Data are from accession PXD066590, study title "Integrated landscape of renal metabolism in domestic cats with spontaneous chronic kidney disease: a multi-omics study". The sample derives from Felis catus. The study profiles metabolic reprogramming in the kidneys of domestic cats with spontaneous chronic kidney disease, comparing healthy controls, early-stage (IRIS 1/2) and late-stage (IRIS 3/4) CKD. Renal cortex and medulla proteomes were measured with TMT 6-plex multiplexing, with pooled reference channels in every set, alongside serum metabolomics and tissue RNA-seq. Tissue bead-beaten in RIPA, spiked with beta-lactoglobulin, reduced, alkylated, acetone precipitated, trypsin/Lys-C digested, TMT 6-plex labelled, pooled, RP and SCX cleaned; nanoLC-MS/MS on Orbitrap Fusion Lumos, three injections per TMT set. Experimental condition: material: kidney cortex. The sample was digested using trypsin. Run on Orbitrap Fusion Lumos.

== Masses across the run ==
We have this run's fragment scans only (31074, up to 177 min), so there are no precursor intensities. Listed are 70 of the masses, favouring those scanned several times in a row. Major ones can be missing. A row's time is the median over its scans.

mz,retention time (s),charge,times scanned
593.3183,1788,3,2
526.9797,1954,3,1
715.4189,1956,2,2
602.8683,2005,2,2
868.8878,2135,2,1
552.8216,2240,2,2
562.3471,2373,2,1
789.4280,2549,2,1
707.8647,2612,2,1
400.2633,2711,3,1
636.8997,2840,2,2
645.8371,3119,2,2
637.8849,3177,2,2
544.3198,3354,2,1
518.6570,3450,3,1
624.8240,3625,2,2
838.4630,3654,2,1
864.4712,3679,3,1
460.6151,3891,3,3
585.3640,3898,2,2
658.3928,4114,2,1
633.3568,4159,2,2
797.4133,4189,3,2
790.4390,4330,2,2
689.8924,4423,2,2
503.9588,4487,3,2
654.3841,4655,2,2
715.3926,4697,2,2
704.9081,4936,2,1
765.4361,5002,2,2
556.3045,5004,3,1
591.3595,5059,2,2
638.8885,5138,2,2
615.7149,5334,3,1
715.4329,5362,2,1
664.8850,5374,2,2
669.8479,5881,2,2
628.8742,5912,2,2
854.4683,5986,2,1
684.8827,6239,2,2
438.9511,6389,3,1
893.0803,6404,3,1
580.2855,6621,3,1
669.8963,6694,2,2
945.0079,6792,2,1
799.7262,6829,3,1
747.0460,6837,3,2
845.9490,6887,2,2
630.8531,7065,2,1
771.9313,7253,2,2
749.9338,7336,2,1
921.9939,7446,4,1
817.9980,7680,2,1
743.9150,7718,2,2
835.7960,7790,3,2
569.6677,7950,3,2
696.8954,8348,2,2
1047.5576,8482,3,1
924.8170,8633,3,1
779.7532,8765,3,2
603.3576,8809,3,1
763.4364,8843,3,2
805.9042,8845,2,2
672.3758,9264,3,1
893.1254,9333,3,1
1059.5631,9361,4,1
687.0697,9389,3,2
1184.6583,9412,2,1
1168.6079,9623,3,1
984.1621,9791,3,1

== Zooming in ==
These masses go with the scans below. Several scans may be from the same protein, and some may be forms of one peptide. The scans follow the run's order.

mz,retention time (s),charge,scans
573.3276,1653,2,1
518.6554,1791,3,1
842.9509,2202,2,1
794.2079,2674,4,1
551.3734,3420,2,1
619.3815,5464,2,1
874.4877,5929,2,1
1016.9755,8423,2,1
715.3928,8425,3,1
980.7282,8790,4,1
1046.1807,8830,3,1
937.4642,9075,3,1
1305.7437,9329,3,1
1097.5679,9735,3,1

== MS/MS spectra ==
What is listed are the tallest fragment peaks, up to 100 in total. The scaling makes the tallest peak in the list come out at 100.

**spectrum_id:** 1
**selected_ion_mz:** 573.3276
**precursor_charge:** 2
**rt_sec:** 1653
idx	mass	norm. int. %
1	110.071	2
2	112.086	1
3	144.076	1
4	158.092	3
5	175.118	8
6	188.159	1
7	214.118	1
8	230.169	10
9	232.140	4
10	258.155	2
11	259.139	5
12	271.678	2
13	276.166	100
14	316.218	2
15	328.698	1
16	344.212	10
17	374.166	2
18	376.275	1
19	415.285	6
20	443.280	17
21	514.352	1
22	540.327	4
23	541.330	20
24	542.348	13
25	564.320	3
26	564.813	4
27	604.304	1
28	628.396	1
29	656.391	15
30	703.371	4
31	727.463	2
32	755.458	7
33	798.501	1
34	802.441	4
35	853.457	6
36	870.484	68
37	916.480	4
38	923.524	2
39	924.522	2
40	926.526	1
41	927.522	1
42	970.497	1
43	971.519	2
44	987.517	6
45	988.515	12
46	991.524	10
Potential peptides:
- (tmt)-NVVNVDTR: 0.99
Source protein: FMN hydroxy acid dehydrogenase domain-containing protein (HAO2, A0ABI8A0C7)
Fragment assignments: [(276.166, "y2"), (870.484, "b6"), (443.280, "b2"), (656.391, "b4"), (542.348, "b3"), (344.212, "b1"), (230.169, "cleaved tag"), (175.118, "y1"), (755.458, "b5"), (415.285, "a2"), (853.457, "b6-17"), (259.139, "y2-17"), (564.813, "precursor-17^2+"), (802.441, "y7"), (703.371, "y6"), (158.092, "y1-17"), (564.320, "precursor-18^2+"), (727.463, "a5"), (258.155, "y2-18"), (374.166, "y3-17"), (316.218, "a1"), (112.086, "R-17 immonium"), (514.352, "a3"), (214.118, "int(VN)"), (628.396, "a4"), (604.304, "y5")]

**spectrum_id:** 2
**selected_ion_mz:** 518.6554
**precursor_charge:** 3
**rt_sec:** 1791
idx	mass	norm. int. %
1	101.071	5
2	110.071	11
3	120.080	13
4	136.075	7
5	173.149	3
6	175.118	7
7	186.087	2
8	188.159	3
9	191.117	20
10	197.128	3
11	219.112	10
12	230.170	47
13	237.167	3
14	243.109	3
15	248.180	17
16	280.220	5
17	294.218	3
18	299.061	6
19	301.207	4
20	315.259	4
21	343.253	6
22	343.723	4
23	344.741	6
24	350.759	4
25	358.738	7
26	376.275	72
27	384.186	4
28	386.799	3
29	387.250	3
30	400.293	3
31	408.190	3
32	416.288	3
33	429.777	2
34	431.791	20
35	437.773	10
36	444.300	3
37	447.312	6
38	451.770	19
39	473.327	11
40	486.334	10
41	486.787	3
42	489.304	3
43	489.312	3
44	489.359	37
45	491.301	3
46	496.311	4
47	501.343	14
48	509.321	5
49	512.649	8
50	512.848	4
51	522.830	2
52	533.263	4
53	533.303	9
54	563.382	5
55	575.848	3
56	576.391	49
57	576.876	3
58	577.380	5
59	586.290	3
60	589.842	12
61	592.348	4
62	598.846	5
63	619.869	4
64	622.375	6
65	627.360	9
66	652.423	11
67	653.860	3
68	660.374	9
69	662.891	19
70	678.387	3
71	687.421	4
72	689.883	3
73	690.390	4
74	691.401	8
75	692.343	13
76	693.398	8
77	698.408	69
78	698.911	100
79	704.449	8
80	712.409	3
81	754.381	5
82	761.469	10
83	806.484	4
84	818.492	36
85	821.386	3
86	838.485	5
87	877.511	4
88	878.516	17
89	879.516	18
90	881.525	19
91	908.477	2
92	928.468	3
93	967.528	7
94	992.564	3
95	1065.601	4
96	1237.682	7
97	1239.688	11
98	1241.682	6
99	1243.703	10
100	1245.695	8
Potential peptides:
- (tmt)-K(tmt)EGEYIK(tmt): 0.98
Source protein: Ubiquitin-like domain-containing protein (PGF, A0ABI7ZJ33)
Fragment assignments: [(376.275, "y1"), (230.170, "cleaved tag"), (489.359, "y2"), (451.770, "b4^2+"), (589.842, "b6^2+"), (652.423, "y3"), (533.303, "b5^2+"), (512.649, "precursor-18^3+"), (136.075, "Y immonium"), (358.738, "b2^2+"), (967.528, "y6"), (838.485, "y5"), (1065.601, "b5"), (294.218, "b1^2+"), (387.250, "b3^2+")]

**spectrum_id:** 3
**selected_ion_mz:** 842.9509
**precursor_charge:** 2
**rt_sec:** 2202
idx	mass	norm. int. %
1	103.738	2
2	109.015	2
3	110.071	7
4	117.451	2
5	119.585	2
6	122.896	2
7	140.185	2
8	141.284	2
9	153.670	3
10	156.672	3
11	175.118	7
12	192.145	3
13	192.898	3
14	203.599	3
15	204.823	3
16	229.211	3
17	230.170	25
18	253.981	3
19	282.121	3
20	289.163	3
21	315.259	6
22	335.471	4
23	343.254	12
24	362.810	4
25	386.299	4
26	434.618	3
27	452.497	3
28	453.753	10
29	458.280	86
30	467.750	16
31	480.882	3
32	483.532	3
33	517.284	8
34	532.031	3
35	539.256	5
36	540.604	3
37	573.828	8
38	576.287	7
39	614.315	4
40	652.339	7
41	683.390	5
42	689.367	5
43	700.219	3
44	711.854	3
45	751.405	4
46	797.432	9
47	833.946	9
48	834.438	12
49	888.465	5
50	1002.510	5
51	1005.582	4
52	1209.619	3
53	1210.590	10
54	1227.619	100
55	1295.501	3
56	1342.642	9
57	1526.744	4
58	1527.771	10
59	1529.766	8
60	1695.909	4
Potential peptides:
- (tmt)-LDPQNHVLYSNR: 0.99
Source protein: Stress-induced-phosphoprotein 1 (STIP1, A0ABI8AM07)
Fragment assignments: [(1227.619, "y10"), (458.280, "b2"), (230.170, "cleaved tag"), (467.750, "b6^2+"), (343.254, "b1"), (834.438, "precursor-17^2+"), (1210.590, "y10-17"), (833.946, "precursor-18^2+"), (797.432, "b5"), (1342.642, "y11"), (517.284, "b7^2+"), (573.828, "b8^2+"), (110.071, "H immonium"), (652.339, "y5"), (175.118, "y1"), (576.287, "int(PQNHV)"), (315.259, "a1"), (888.465, "y7"), (689.367, "int(PQNHVL)"), (539.256, "y4"), (1002.510, "y8"), (683.390, "b4"), (614.315, "y10^2+"), (751.405, "y6"), (1209.619, "y10-18"), (289.163, "y2")]

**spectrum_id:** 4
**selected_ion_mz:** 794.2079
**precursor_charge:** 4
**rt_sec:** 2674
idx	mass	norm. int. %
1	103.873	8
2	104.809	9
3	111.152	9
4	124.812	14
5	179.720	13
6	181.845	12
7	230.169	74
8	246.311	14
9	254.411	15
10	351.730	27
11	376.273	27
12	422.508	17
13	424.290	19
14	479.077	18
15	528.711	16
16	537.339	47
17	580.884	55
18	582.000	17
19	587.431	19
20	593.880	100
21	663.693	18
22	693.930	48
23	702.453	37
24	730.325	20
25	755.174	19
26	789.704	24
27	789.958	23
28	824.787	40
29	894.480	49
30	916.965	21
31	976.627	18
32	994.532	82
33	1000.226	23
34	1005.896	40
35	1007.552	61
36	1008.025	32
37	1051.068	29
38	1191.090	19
Potential peptides:
- (tmt)-K(tmt)DTK(tmt)PEPMEEDLPENK(tmt)K(tmt): 0.99
Source protein: Stress-induced-phosphoprotein 1 (STIP1, A0ABI8AM07)
Fragment assignments: [(593.880, "y6^2+"), (994.532, "b11^2+"), (230.169, "cleaved tag"), (580.884, "b4^2+"), (894.480, "y11^2+"), (693.930, "b6^2+"), (537.339, "y5^2+"), (824.787, "y15^3+"), (702.453, "b2"), (1051.068, "b12^2+"), (376.273, "y1"), (351.730, "b2^2+"), (789.704, "precursor-18^4+"), (789.958, "precursor-17^4+"), (424.290, "y3^2+"), (587.431, "b1"), (976.627, "y4"), (582.000, "b9^3+")]

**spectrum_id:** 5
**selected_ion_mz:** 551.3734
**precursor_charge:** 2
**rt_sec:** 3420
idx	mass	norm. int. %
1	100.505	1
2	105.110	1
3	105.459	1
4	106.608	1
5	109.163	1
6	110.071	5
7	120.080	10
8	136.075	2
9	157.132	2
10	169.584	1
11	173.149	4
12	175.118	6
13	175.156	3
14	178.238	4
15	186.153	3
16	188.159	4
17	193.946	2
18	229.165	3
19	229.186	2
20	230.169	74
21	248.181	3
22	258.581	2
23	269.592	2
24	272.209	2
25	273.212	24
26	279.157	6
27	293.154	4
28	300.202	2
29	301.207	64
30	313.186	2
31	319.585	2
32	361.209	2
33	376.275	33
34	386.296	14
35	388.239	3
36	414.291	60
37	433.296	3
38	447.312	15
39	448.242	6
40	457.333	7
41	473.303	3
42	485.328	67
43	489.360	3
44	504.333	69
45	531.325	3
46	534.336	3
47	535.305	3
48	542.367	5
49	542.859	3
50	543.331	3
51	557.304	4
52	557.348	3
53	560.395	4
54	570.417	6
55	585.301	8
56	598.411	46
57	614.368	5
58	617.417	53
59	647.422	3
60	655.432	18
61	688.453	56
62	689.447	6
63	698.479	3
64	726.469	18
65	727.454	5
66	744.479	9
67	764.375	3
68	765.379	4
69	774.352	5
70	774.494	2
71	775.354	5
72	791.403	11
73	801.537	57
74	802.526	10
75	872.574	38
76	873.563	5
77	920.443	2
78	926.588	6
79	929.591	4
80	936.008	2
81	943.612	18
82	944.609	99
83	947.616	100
Potential peptides:
- (tmt)-ALALGAK(tmt): 0.80
- (tmt)-ALAIGAK(tmt): 0.15
The sequence fits with Ile and with Leu.
Source protein: FMN hydroxy acid dehydrogenase domain-containing protein (HAO2, A0ABI8A0C7)
Fragment assignments for the first candidate: [(230.169, "cleaved tag"), (504.333, "y3"), (485.328, "b3"), (301.207, "b1"), (414.291, "b2"), (801.537, "y6"), (688.453, "y5"), (617.417, "y4"), (598.411, "b4"), (376.275, "y1"), (273.212, "a1"), (726.469, "b6"), (655.432, "b5"), (447.312, "y2"), (386.296, "a2"), (457.333, "a3"), (570.417, "a4"), (542.367, "precursor-18^2+"), (698.479, "a6"), (542.859, "precursor-17^2+"), (313.186, "int(ALGA)")]

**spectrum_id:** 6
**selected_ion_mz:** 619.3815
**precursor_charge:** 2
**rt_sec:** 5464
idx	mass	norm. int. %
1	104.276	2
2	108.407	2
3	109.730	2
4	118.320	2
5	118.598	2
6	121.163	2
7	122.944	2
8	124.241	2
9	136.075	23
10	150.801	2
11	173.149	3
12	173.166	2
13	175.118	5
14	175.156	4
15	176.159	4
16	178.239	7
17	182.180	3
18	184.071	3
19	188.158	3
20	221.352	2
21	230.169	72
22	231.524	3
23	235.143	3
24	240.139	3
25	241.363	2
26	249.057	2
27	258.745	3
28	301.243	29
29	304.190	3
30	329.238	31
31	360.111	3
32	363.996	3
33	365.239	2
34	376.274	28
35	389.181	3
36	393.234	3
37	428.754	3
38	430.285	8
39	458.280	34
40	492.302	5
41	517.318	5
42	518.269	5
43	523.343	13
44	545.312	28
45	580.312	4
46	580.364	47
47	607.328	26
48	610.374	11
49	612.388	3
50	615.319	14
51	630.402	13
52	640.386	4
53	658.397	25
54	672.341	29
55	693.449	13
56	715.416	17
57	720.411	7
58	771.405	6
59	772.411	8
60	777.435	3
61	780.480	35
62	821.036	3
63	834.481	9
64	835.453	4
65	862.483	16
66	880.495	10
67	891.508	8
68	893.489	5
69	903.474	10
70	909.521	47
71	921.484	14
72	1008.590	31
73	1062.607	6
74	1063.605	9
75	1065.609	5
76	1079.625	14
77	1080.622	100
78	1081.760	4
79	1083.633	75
Potential peptides:
- (tmt)-VESLGFK(tmt): 0.99
Source protein: FMN hydroxy acid dehydrogenase domain-containing protein (HAO2, A0ABI8A0C7)
Fragment assignments: [(230.169, "cleaved tag"), (580.364, "y3"), (909.521, "y6"), (780.480, "y5"), (458.280, "b2"), (329.238, "b1"), (301.243, "a1"), (545.312, "b3"), (376.274, "y1"), (658.397, "b4"), (715.416, "b5"), (862.483, "b6"), (523.343, "y2"), (693.449, "y4"), (630.402, "a4"), (610.374, "precursor-18^2+"), (891.508, "y6-18"), (430.285, "a2"), (517.318, "a3"), (640.386, "b4-18")]

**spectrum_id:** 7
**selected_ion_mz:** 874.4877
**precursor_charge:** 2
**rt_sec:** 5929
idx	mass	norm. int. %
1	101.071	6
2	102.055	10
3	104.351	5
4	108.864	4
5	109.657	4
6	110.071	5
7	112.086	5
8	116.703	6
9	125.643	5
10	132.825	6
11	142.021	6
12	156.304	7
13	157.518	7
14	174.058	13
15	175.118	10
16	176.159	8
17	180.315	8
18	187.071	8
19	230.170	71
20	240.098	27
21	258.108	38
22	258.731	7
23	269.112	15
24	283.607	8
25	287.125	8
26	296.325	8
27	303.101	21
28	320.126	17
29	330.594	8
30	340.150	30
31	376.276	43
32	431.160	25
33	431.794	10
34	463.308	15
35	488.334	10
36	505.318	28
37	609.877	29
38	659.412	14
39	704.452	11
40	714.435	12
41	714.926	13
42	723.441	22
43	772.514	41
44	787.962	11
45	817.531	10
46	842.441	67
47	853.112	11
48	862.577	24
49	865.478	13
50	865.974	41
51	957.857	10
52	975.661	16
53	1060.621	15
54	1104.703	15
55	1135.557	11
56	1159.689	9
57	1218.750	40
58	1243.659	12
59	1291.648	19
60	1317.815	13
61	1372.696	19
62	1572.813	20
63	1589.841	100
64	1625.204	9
Potential peptides:
- (ac)-MEQVNELK(tmt)EK(tmt): 0.99
Source protein: Stress-induced-phosphoprotein 1 (STIP1, A0ABI8AM07)
Fragment assignments: [(230.170, "cleaved tag"), (376.276, "y1"), (865.974, "precursor-17^2+"), (1218.750, "y6"), (609.877, "y6^2+"), (505.318, "y2"), (431.160, "b3"), (862.577, "y3"), (723.441, "y8^2+"), (303.101, "b2"), (1372.696, "b9"), (975.661, "y4"), (1104.703, "y5"), (659.412, "y7^2+"), (174.058, "b1"), (714.926, "y8-17^2+"), (865.478, "precursor-18^2+"), (1317.815, "y7"), (1243.659, "b8"), (714.435, "y8-18^2+"), (787.962, "y9^2+"), (102.055, "E immonium"), (101.071, "Q immonium")]

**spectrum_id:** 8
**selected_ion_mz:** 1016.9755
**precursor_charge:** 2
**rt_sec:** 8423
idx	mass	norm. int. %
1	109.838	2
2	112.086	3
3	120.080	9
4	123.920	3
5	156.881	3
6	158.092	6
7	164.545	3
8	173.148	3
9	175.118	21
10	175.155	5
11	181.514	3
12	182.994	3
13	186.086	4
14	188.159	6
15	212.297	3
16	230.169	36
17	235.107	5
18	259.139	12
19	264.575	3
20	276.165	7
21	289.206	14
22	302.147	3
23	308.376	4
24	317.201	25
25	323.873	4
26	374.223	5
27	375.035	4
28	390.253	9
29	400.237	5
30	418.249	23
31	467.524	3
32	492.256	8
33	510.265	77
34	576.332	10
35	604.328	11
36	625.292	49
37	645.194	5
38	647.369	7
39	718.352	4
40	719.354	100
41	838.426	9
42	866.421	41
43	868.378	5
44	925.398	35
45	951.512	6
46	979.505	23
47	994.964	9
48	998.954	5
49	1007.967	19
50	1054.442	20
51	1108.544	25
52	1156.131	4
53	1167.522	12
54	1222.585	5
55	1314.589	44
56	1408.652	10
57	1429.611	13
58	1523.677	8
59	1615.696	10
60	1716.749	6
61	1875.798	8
Potential peptides:
- (tmt)-STWDFIEGGADDSFTR: 0.99
Source protein: FMN hydroxy acid dehydrogenase domain-containing protein (HAO2, A0ABI8A0C7)
Fragment assignments: [(719.354, "b4"), (510.265, "y4"), (625.292, "y5"), (1314.589, "y12"), (866.421, "b5"), (230.169, "cleaved tag"), (925.398, "y9"), (317.201, "b1"), (1108.544, "b7"), (418.249, "b2"), (979.505, "b6"), (175.118, "y1"), (1054.442, "y10"), (1007.967, "precursor-18^2+"), (289.206, "a1"), (1429.611, "y13"), (1167.522, "y11"), (259.139, "y2-17"), (604.328, "b3"), (1615.696, "y14"), (576.332, "a3"), (1408.652, "b11"), (390.253, "a2"), (120.080, "F immonium"), (838.426, "a5"), (1523.677, "b12"), (492.256, "y4-18"), (276.165, "y2"), (158.092, "y1-17"), (1716.749, "y15"), (951.512, "a6"), (868.378, "y8"), (1222.585, "b9"), (400.237, "b2-18"), (235.107, "int(SF)"), (186.086, "int(GGA)"), (112.086, "R-17 immonium")]

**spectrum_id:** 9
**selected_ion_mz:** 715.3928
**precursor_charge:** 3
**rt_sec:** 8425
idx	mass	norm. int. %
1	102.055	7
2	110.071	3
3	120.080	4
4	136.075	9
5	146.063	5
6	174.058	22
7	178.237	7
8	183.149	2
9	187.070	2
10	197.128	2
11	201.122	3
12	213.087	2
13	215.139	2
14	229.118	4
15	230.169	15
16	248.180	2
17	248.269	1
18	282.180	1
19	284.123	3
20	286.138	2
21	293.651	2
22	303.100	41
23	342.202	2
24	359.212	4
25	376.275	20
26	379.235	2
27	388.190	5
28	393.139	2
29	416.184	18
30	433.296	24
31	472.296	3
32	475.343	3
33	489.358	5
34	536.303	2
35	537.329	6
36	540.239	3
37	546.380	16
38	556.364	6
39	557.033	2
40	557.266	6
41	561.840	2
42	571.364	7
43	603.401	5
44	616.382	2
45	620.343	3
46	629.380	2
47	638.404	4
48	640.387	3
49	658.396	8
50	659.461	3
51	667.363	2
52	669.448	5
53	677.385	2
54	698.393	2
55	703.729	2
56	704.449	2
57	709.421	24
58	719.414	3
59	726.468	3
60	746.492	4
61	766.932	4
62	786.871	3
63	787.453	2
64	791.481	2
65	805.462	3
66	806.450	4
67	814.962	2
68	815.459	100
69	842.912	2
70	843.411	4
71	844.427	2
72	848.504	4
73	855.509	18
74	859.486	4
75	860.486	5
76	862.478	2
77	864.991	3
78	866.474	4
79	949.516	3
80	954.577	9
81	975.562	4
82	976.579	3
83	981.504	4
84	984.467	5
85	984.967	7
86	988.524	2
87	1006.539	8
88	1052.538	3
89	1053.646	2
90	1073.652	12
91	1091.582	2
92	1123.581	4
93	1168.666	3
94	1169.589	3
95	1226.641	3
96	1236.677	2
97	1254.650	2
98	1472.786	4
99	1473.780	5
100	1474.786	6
Potential peptides:
- (ac)-MELVPDTSRPPLQYVK(tmt): 0.99
Source protein: Sulfotransferase (LOC101088902, A0ABI7ZWZ8)
Fragment assignments: [(815.459, "y12^2+"), (303.100, "b2"), (709.421, "y10^2+"), (174.058, "b1"), (376.275, "y1"), (416.184, "b3"), (230.169, "cleaved tag"), (1073.652, "y7"), (136.075, "Y immonium"), (102.055, "E immonium"), (537.329, "y7^2+"), (557.266, "int(PDTSR)"), (388.190, "a3"), (146.063, "a1"), (766.932, "y11^2+"), (638.404, "y3"), (806.450, "y12-18^2+"), (475.343, "y2"), (864.991, "y13^2+"), (342.202, "int(ELV)"), (213.087, "int(PD)"), (197.128, "int(VP)")]
Looks chimeric with: (tmt)-VNIIGEVVDQGSTNLK(tmt), charge 3, m/z 715.42; its peaks: y2 489.358, b3 556.364, y3 603.401, b4 669.448, y4 704.449, b5 726.468, y5 791.481, y6 848.504, b6 855.509, b7 954.577, b8 1053.646, y8 1091.582, b9 1168.666

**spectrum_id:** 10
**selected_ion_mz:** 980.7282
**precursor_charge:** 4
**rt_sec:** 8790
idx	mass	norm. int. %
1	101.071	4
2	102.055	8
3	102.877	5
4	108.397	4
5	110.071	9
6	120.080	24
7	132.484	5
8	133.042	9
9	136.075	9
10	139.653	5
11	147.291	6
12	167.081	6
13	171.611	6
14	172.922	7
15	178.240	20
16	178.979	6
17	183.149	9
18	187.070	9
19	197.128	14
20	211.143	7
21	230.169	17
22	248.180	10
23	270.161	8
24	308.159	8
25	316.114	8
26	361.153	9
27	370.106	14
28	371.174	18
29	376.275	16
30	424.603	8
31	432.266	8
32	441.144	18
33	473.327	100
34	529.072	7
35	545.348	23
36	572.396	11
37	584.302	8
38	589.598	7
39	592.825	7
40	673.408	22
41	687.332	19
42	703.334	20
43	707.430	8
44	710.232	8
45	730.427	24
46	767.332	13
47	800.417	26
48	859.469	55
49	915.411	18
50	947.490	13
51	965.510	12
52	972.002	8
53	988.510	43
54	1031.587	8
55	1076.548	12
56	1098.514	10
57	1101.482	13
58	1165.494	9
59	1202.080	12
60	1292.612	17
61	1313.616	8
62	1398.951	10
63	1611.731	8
Potential peptides:
- (tmt)-TTIQGEEITAPIC(cam)ISPTGFHC(cam)LVWPDGEM(ox)STAR: 0.90
Source protein: FMN hydroxy acid dehydrogenase domain-containing protein (HAO2, A0ABI8A0C7)
Fragment assignments: [(859.469, "b6"), (988.510, "b7"), (730.427, "b5"), (120.080, "F immonium"), (545.348, "b3"), (673.408, "b4"), (703.334, "y7-64"), (371.174, "int(PIC(cam))"), (915.411, "y9-64"), (230.169, "cleaved tag"), (767.332, "y7"), (361.153, "int(C(cam)IS)"), (133.042, "C(cam) immonium"), (110.071, "H immonium"), (1165.494, "y10"), (432.266, "b2"), (316.114, "int(GEE)"), (102.055, "E immonium"), (101.071, "Q immonium")]

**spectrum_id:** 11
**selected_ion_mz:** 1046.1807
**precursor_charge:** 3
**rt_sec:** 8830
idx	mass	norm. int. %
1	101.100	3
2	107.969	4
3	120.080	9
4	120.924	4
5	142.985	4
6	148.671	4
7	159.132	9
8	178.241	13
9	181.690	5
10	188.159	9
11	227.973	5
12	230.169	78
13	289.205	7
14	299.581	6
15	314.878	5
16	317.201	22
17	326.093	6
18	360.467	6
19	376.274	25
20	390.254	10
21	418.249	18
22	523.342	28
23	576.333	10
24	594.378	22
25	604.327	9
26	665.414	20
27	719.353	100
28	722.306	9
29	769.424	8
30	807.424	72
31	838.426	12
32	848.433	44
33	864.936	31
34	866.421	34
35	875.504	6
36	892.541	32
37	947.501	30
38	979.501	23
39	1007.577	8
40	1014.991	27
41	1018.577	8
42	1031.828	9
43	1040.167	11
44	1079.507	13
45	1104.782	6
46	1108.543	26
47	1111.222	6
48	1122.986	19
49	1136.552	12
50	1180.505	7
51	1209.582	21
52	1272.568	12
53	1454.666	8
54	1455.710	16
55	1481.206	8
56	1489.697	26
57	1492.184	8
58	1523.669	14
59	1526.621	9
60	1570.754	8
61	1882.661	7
Against scan 8, the neutral mass is about 1103.58 Da heavier. Shared peaks include scan 8's b1, b2, b3, b4, b5, b6, b7 and b12.
Potential peptides:
- (tmt)-STWDFIEGGADDSFTRDDNIAAFK(tmt): 0.99
Source protein: FMN hydroxy acid dehydrogenase domain-containing protein (HAO2, A0ABI8A0C7)
Fragment assignments: [(719.353, "b4"), (230.169, "cleaved tag"), (807.424, "y12^2+"), (866.421, "b5"), (892.541, "y6"), (864.936, "y13^2+"), (523.342, "y2"), (1014.991, "y17^2+"), (1108.543, "b7"), (376.274, "y1"), (979.501, "b6"), (317.201, "b1"), (594.378, "y3"), (1209.582, "y20^2+"), (665.414, "y4"), (1122.986, "b18^2+"), (418.249, "b2"), (1523.669, "b12"), (1079.507, "y18^2+"), (838.426, "a5"), (1040.167, "precursor-18^3+"), (390.254, "a2"), (576.333, "a3"), (120.080, "F immonium"), (604.327, "b3"), (289.205, "a1")]

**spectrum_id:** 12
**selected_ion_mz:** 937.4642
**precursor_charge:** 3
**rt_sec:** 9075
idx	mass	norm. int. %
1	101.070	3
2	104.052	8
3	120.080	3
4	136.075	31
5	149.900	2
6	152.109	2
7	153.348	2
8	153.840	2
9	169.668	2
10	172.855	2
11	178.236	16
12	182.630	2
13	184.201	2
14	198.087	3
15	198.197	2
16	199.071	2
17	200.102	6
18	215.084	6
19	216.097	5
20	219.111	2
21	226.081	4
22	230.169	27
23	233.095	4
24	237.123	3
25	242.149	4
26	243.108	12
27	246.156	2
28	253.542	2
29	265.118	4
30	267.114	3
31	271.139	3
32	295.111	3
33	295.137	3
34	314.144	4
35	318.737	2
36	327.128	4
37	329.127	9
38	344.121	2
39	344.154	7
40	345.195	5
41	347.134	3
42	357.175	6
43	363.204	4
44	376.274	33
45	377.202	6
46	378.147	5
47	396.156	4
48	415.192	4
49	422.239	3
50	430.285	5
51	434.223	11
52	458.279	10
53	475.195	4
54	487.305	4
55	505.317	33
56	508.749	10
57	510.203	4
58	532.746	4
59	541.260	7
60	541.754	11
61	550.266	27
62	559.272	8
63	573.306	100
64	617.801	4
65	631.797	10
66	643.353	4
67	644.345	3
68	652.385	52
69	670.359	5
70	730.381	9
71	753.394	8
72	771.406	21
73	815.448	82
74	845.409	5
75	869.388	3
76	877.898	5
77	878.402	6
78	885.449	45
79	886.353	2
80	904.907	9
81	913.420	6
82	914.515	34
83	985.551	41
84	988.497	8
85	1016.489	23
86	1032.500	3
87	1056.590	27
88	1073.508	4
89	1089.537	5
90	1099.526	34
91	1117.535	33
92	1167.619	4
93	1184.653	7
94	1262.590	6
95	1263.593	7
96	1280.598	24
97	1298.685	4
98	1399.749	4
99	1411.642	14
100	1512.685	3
Potential peptides:
- (tmt)-DLDPTNMTYMTNQAAVYFEK(tmt): 0.99
Source protein: Stress-induced-phosphoprotein 1 (STIP1, A0ABI8AM07)
Fragment assignments: [(573.306, "b3"), (815.448, "y4"), (652.385, "y3"), (885.449, "b6"), (985.551, "y6"), (914.515, "y5"), (1099.526, "b8-18"), (376.274, "y1"), (1117.535, "b8"), (505.317, "y2"), (136.075, "Y immonium"), (1056.590, "y7"), (230.169, "cleaved tag"), (1280.598, "b9"), (1016.489, "b7"), (771.406, "b5"), (1411.642, "b10"), (243.108, "int(NQ)"), (458.279, "b2"), (329.127, "int(TNM-18)"), (753.394, "b5-18"), (104.052, "M immonium"), (988.497, "a7"), (1184.653, "y8"), (1263.593, "b9-18 isotope"), (344.154, "int(TNQ)"), (1262.590, "b9-18"), (215.084, "int(MT-18)"), (200.102, "int(QA)"), (670.359, "b4"), (345.195, "b1"), (378.147, "int(MTY-18)"), (1089.537, "a8"), (216.097, "int(TN)"), (430.285, "a2"), (1399.749, "y10"), (415.192, "int(TNQA)"), (265.118, "int(TY)"), (242.149, "int(AAV)"), (1167.619, "y8-17"), (475.195, "int(MTNQ)"), (1298.685, "y9"), (233.095, "int(MT)"), (487.305, "y2-18"), (510.203, "int(NMTY)"), (396.156, "int(MTY)"), (314.144, "int(NQA)"), (295.111, "int(YM)"), (271.139, "int(QAA)"), (237.123, "int(TY-28)"), (1512.685, "b11"), (198.087, "int(TN-18)"), (267.114, "int(YM-28)"), (101.070, "Q immonium"), (347.134, "int(TNM)"), (120.080, "F immonium")]

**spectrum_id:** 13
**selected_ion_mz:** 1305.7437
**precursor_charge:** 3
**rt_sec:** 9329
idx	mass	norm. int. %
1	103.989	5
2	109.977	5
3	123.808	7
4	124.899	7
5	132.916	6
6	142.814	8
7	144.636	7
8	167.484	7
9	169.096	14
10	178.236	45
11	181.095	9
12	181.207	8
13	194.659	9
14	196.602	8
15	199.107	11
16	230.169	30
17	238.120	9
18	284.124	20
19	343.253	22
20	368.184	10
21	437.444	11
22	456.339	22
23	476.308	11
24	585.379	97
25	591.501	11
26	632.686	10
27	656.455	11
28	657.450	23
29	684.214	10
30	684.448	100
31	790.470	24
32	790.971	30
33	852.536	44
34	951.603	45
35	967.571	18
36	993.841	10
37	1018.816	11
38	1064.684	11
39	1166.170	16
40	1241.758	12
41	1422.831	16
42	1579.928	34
Potential peptides:
- (tmt)-LLEVPAVLTEQYPEGLGPTVPELGAEGLRPLAK(tmt): 0.90
Source protein: Isochorismatase domain containing 2 (A0ABI7ZZQ1)
Fragment assignments: [(684.448, "b4"), (585.379, "b3"), (951.603, "b7"), (852.536, "b6"), (1579.928, "y13"), (790.971, "y13^2+ isotope"), (230.169, "cleaved tag"), (790.470, "y13^2+"), (657.450, "y4"), (343.253, "b1"), (456.339, "b2"), (284.124, "int(PEG)"), (967.571, "y17^2+"), (1422.831, "b11"), (169.096, "int(PA)"), (1064.684, "b8"), (199.107, "int(PT)"), (656.455, "a4"), (181.095, "int(PT-18)")]

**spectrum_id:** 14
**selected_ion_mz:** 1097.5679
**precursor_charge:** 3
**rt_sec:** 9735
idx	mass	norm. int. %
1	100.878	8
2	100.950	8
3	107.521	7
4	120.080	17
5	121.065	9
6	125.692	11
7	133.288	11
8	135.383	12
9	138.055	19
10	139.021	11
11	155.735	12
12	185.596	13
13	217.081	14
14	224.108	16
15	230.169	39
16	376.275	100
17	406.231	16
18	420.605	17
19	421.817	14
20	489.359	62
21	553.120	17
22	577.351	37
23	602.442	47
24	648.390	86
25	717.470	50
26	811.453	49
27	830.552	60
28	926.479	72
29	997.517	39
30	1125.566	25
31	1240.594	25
Potential peptides:
- (tmt)-ALYAYDAQDTDELSFNANDIIDIIK(tmt) isolated at M+1: 0.98
Source protein: Myosin IE (MYO1E, A0ABI7Y7P5)
Fragment assignments: [(376.275, "y1"), (648.390, "b4"), (926.479, "b6"), (489.359, "y2"), (830.552, "y5"), (717.470, "y4"), (811.453, "b5"), (602.442, "y3"), (230.169, "cleaved tag"), (997.517, "b7"), (577.351, "b3"), (1240.594, "b9"), (1125.566, "b8"), (120.080, "F immonium"), (217.081, "int(DT)")]

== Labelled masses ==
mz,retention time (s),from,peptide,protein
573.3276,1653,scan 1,(tmt)-NVVNVDTR,HAO2
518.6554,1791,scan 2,(tmt)-K(tmt)EGEYIK(tmt),PGF
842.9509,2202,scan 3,(tmt)-LDPQNHVLYSNR,STIP1
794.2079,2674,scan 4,(tmt)-K(tmt)DTK(tmt)PEPMEEDLPENK(tmt)K(tmt),STIP1
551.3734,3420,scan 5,(tmt)-ALALGAK(tmt) (I or L uncertain),HAO2
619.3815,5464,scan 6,(tmt)-VESLGFK(tmt),HAO2
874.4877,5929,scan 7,(ac)-MEQVNELK(tmt)EK(tmt),STIP1
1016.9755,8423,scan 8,(tmt)-STWDFIEGGADDSFTR,HAO2
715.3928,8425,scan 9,(ac)-MELVPDTSRPPLQYVK(tmt),Sulfotransferase (A0ABI7ZWZ8)
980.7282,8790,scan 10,(tmt)-TTIQGEEITAPIC(cam)ISPTGFHC(cam)LVWPDGEM(ox)STAR,HAO2
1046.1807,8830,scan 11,(tmt)-STWDFIEGGADDSFTRDDNIAAFK(tmt),HAO2
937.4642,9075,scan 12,(tmt)-DLDPTNMTYMTNQAAVYFEK(tmt),STIP1
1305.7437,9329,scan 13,(tmt)-LLEVPAVLTEQYPEGLGPTVPELGAEGLRPLAK(tmt),Isochorismatase domain containing 2 (A0ABI7ZZQ1)
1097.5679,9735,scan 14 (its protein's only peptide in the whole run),(tmt)-ALYAYDAQDTDELSFNANDIIDIIK(tmt) isolated at M+1,MYO1E (rests on one peptide)

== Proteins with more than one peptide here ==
- Scans 1, 5, 6, 8, 10 and 11: 6 peptides of FMN hydroxy acid dehydrogenase domain-containing protein (HAO2, A0ABI8A0C7). These scans cover residues 43-66, 77-117, 168-174 and 314-320 of its 376 residues.
- Scans 3, 4, 7 and 12: 4 peptides of Stress-induced-phosphoprotein 1 (STIP1, A0ABI8AM07). These scans cover residues 1-10, 33-44, 207-223 and 253-272 of its 630 residues.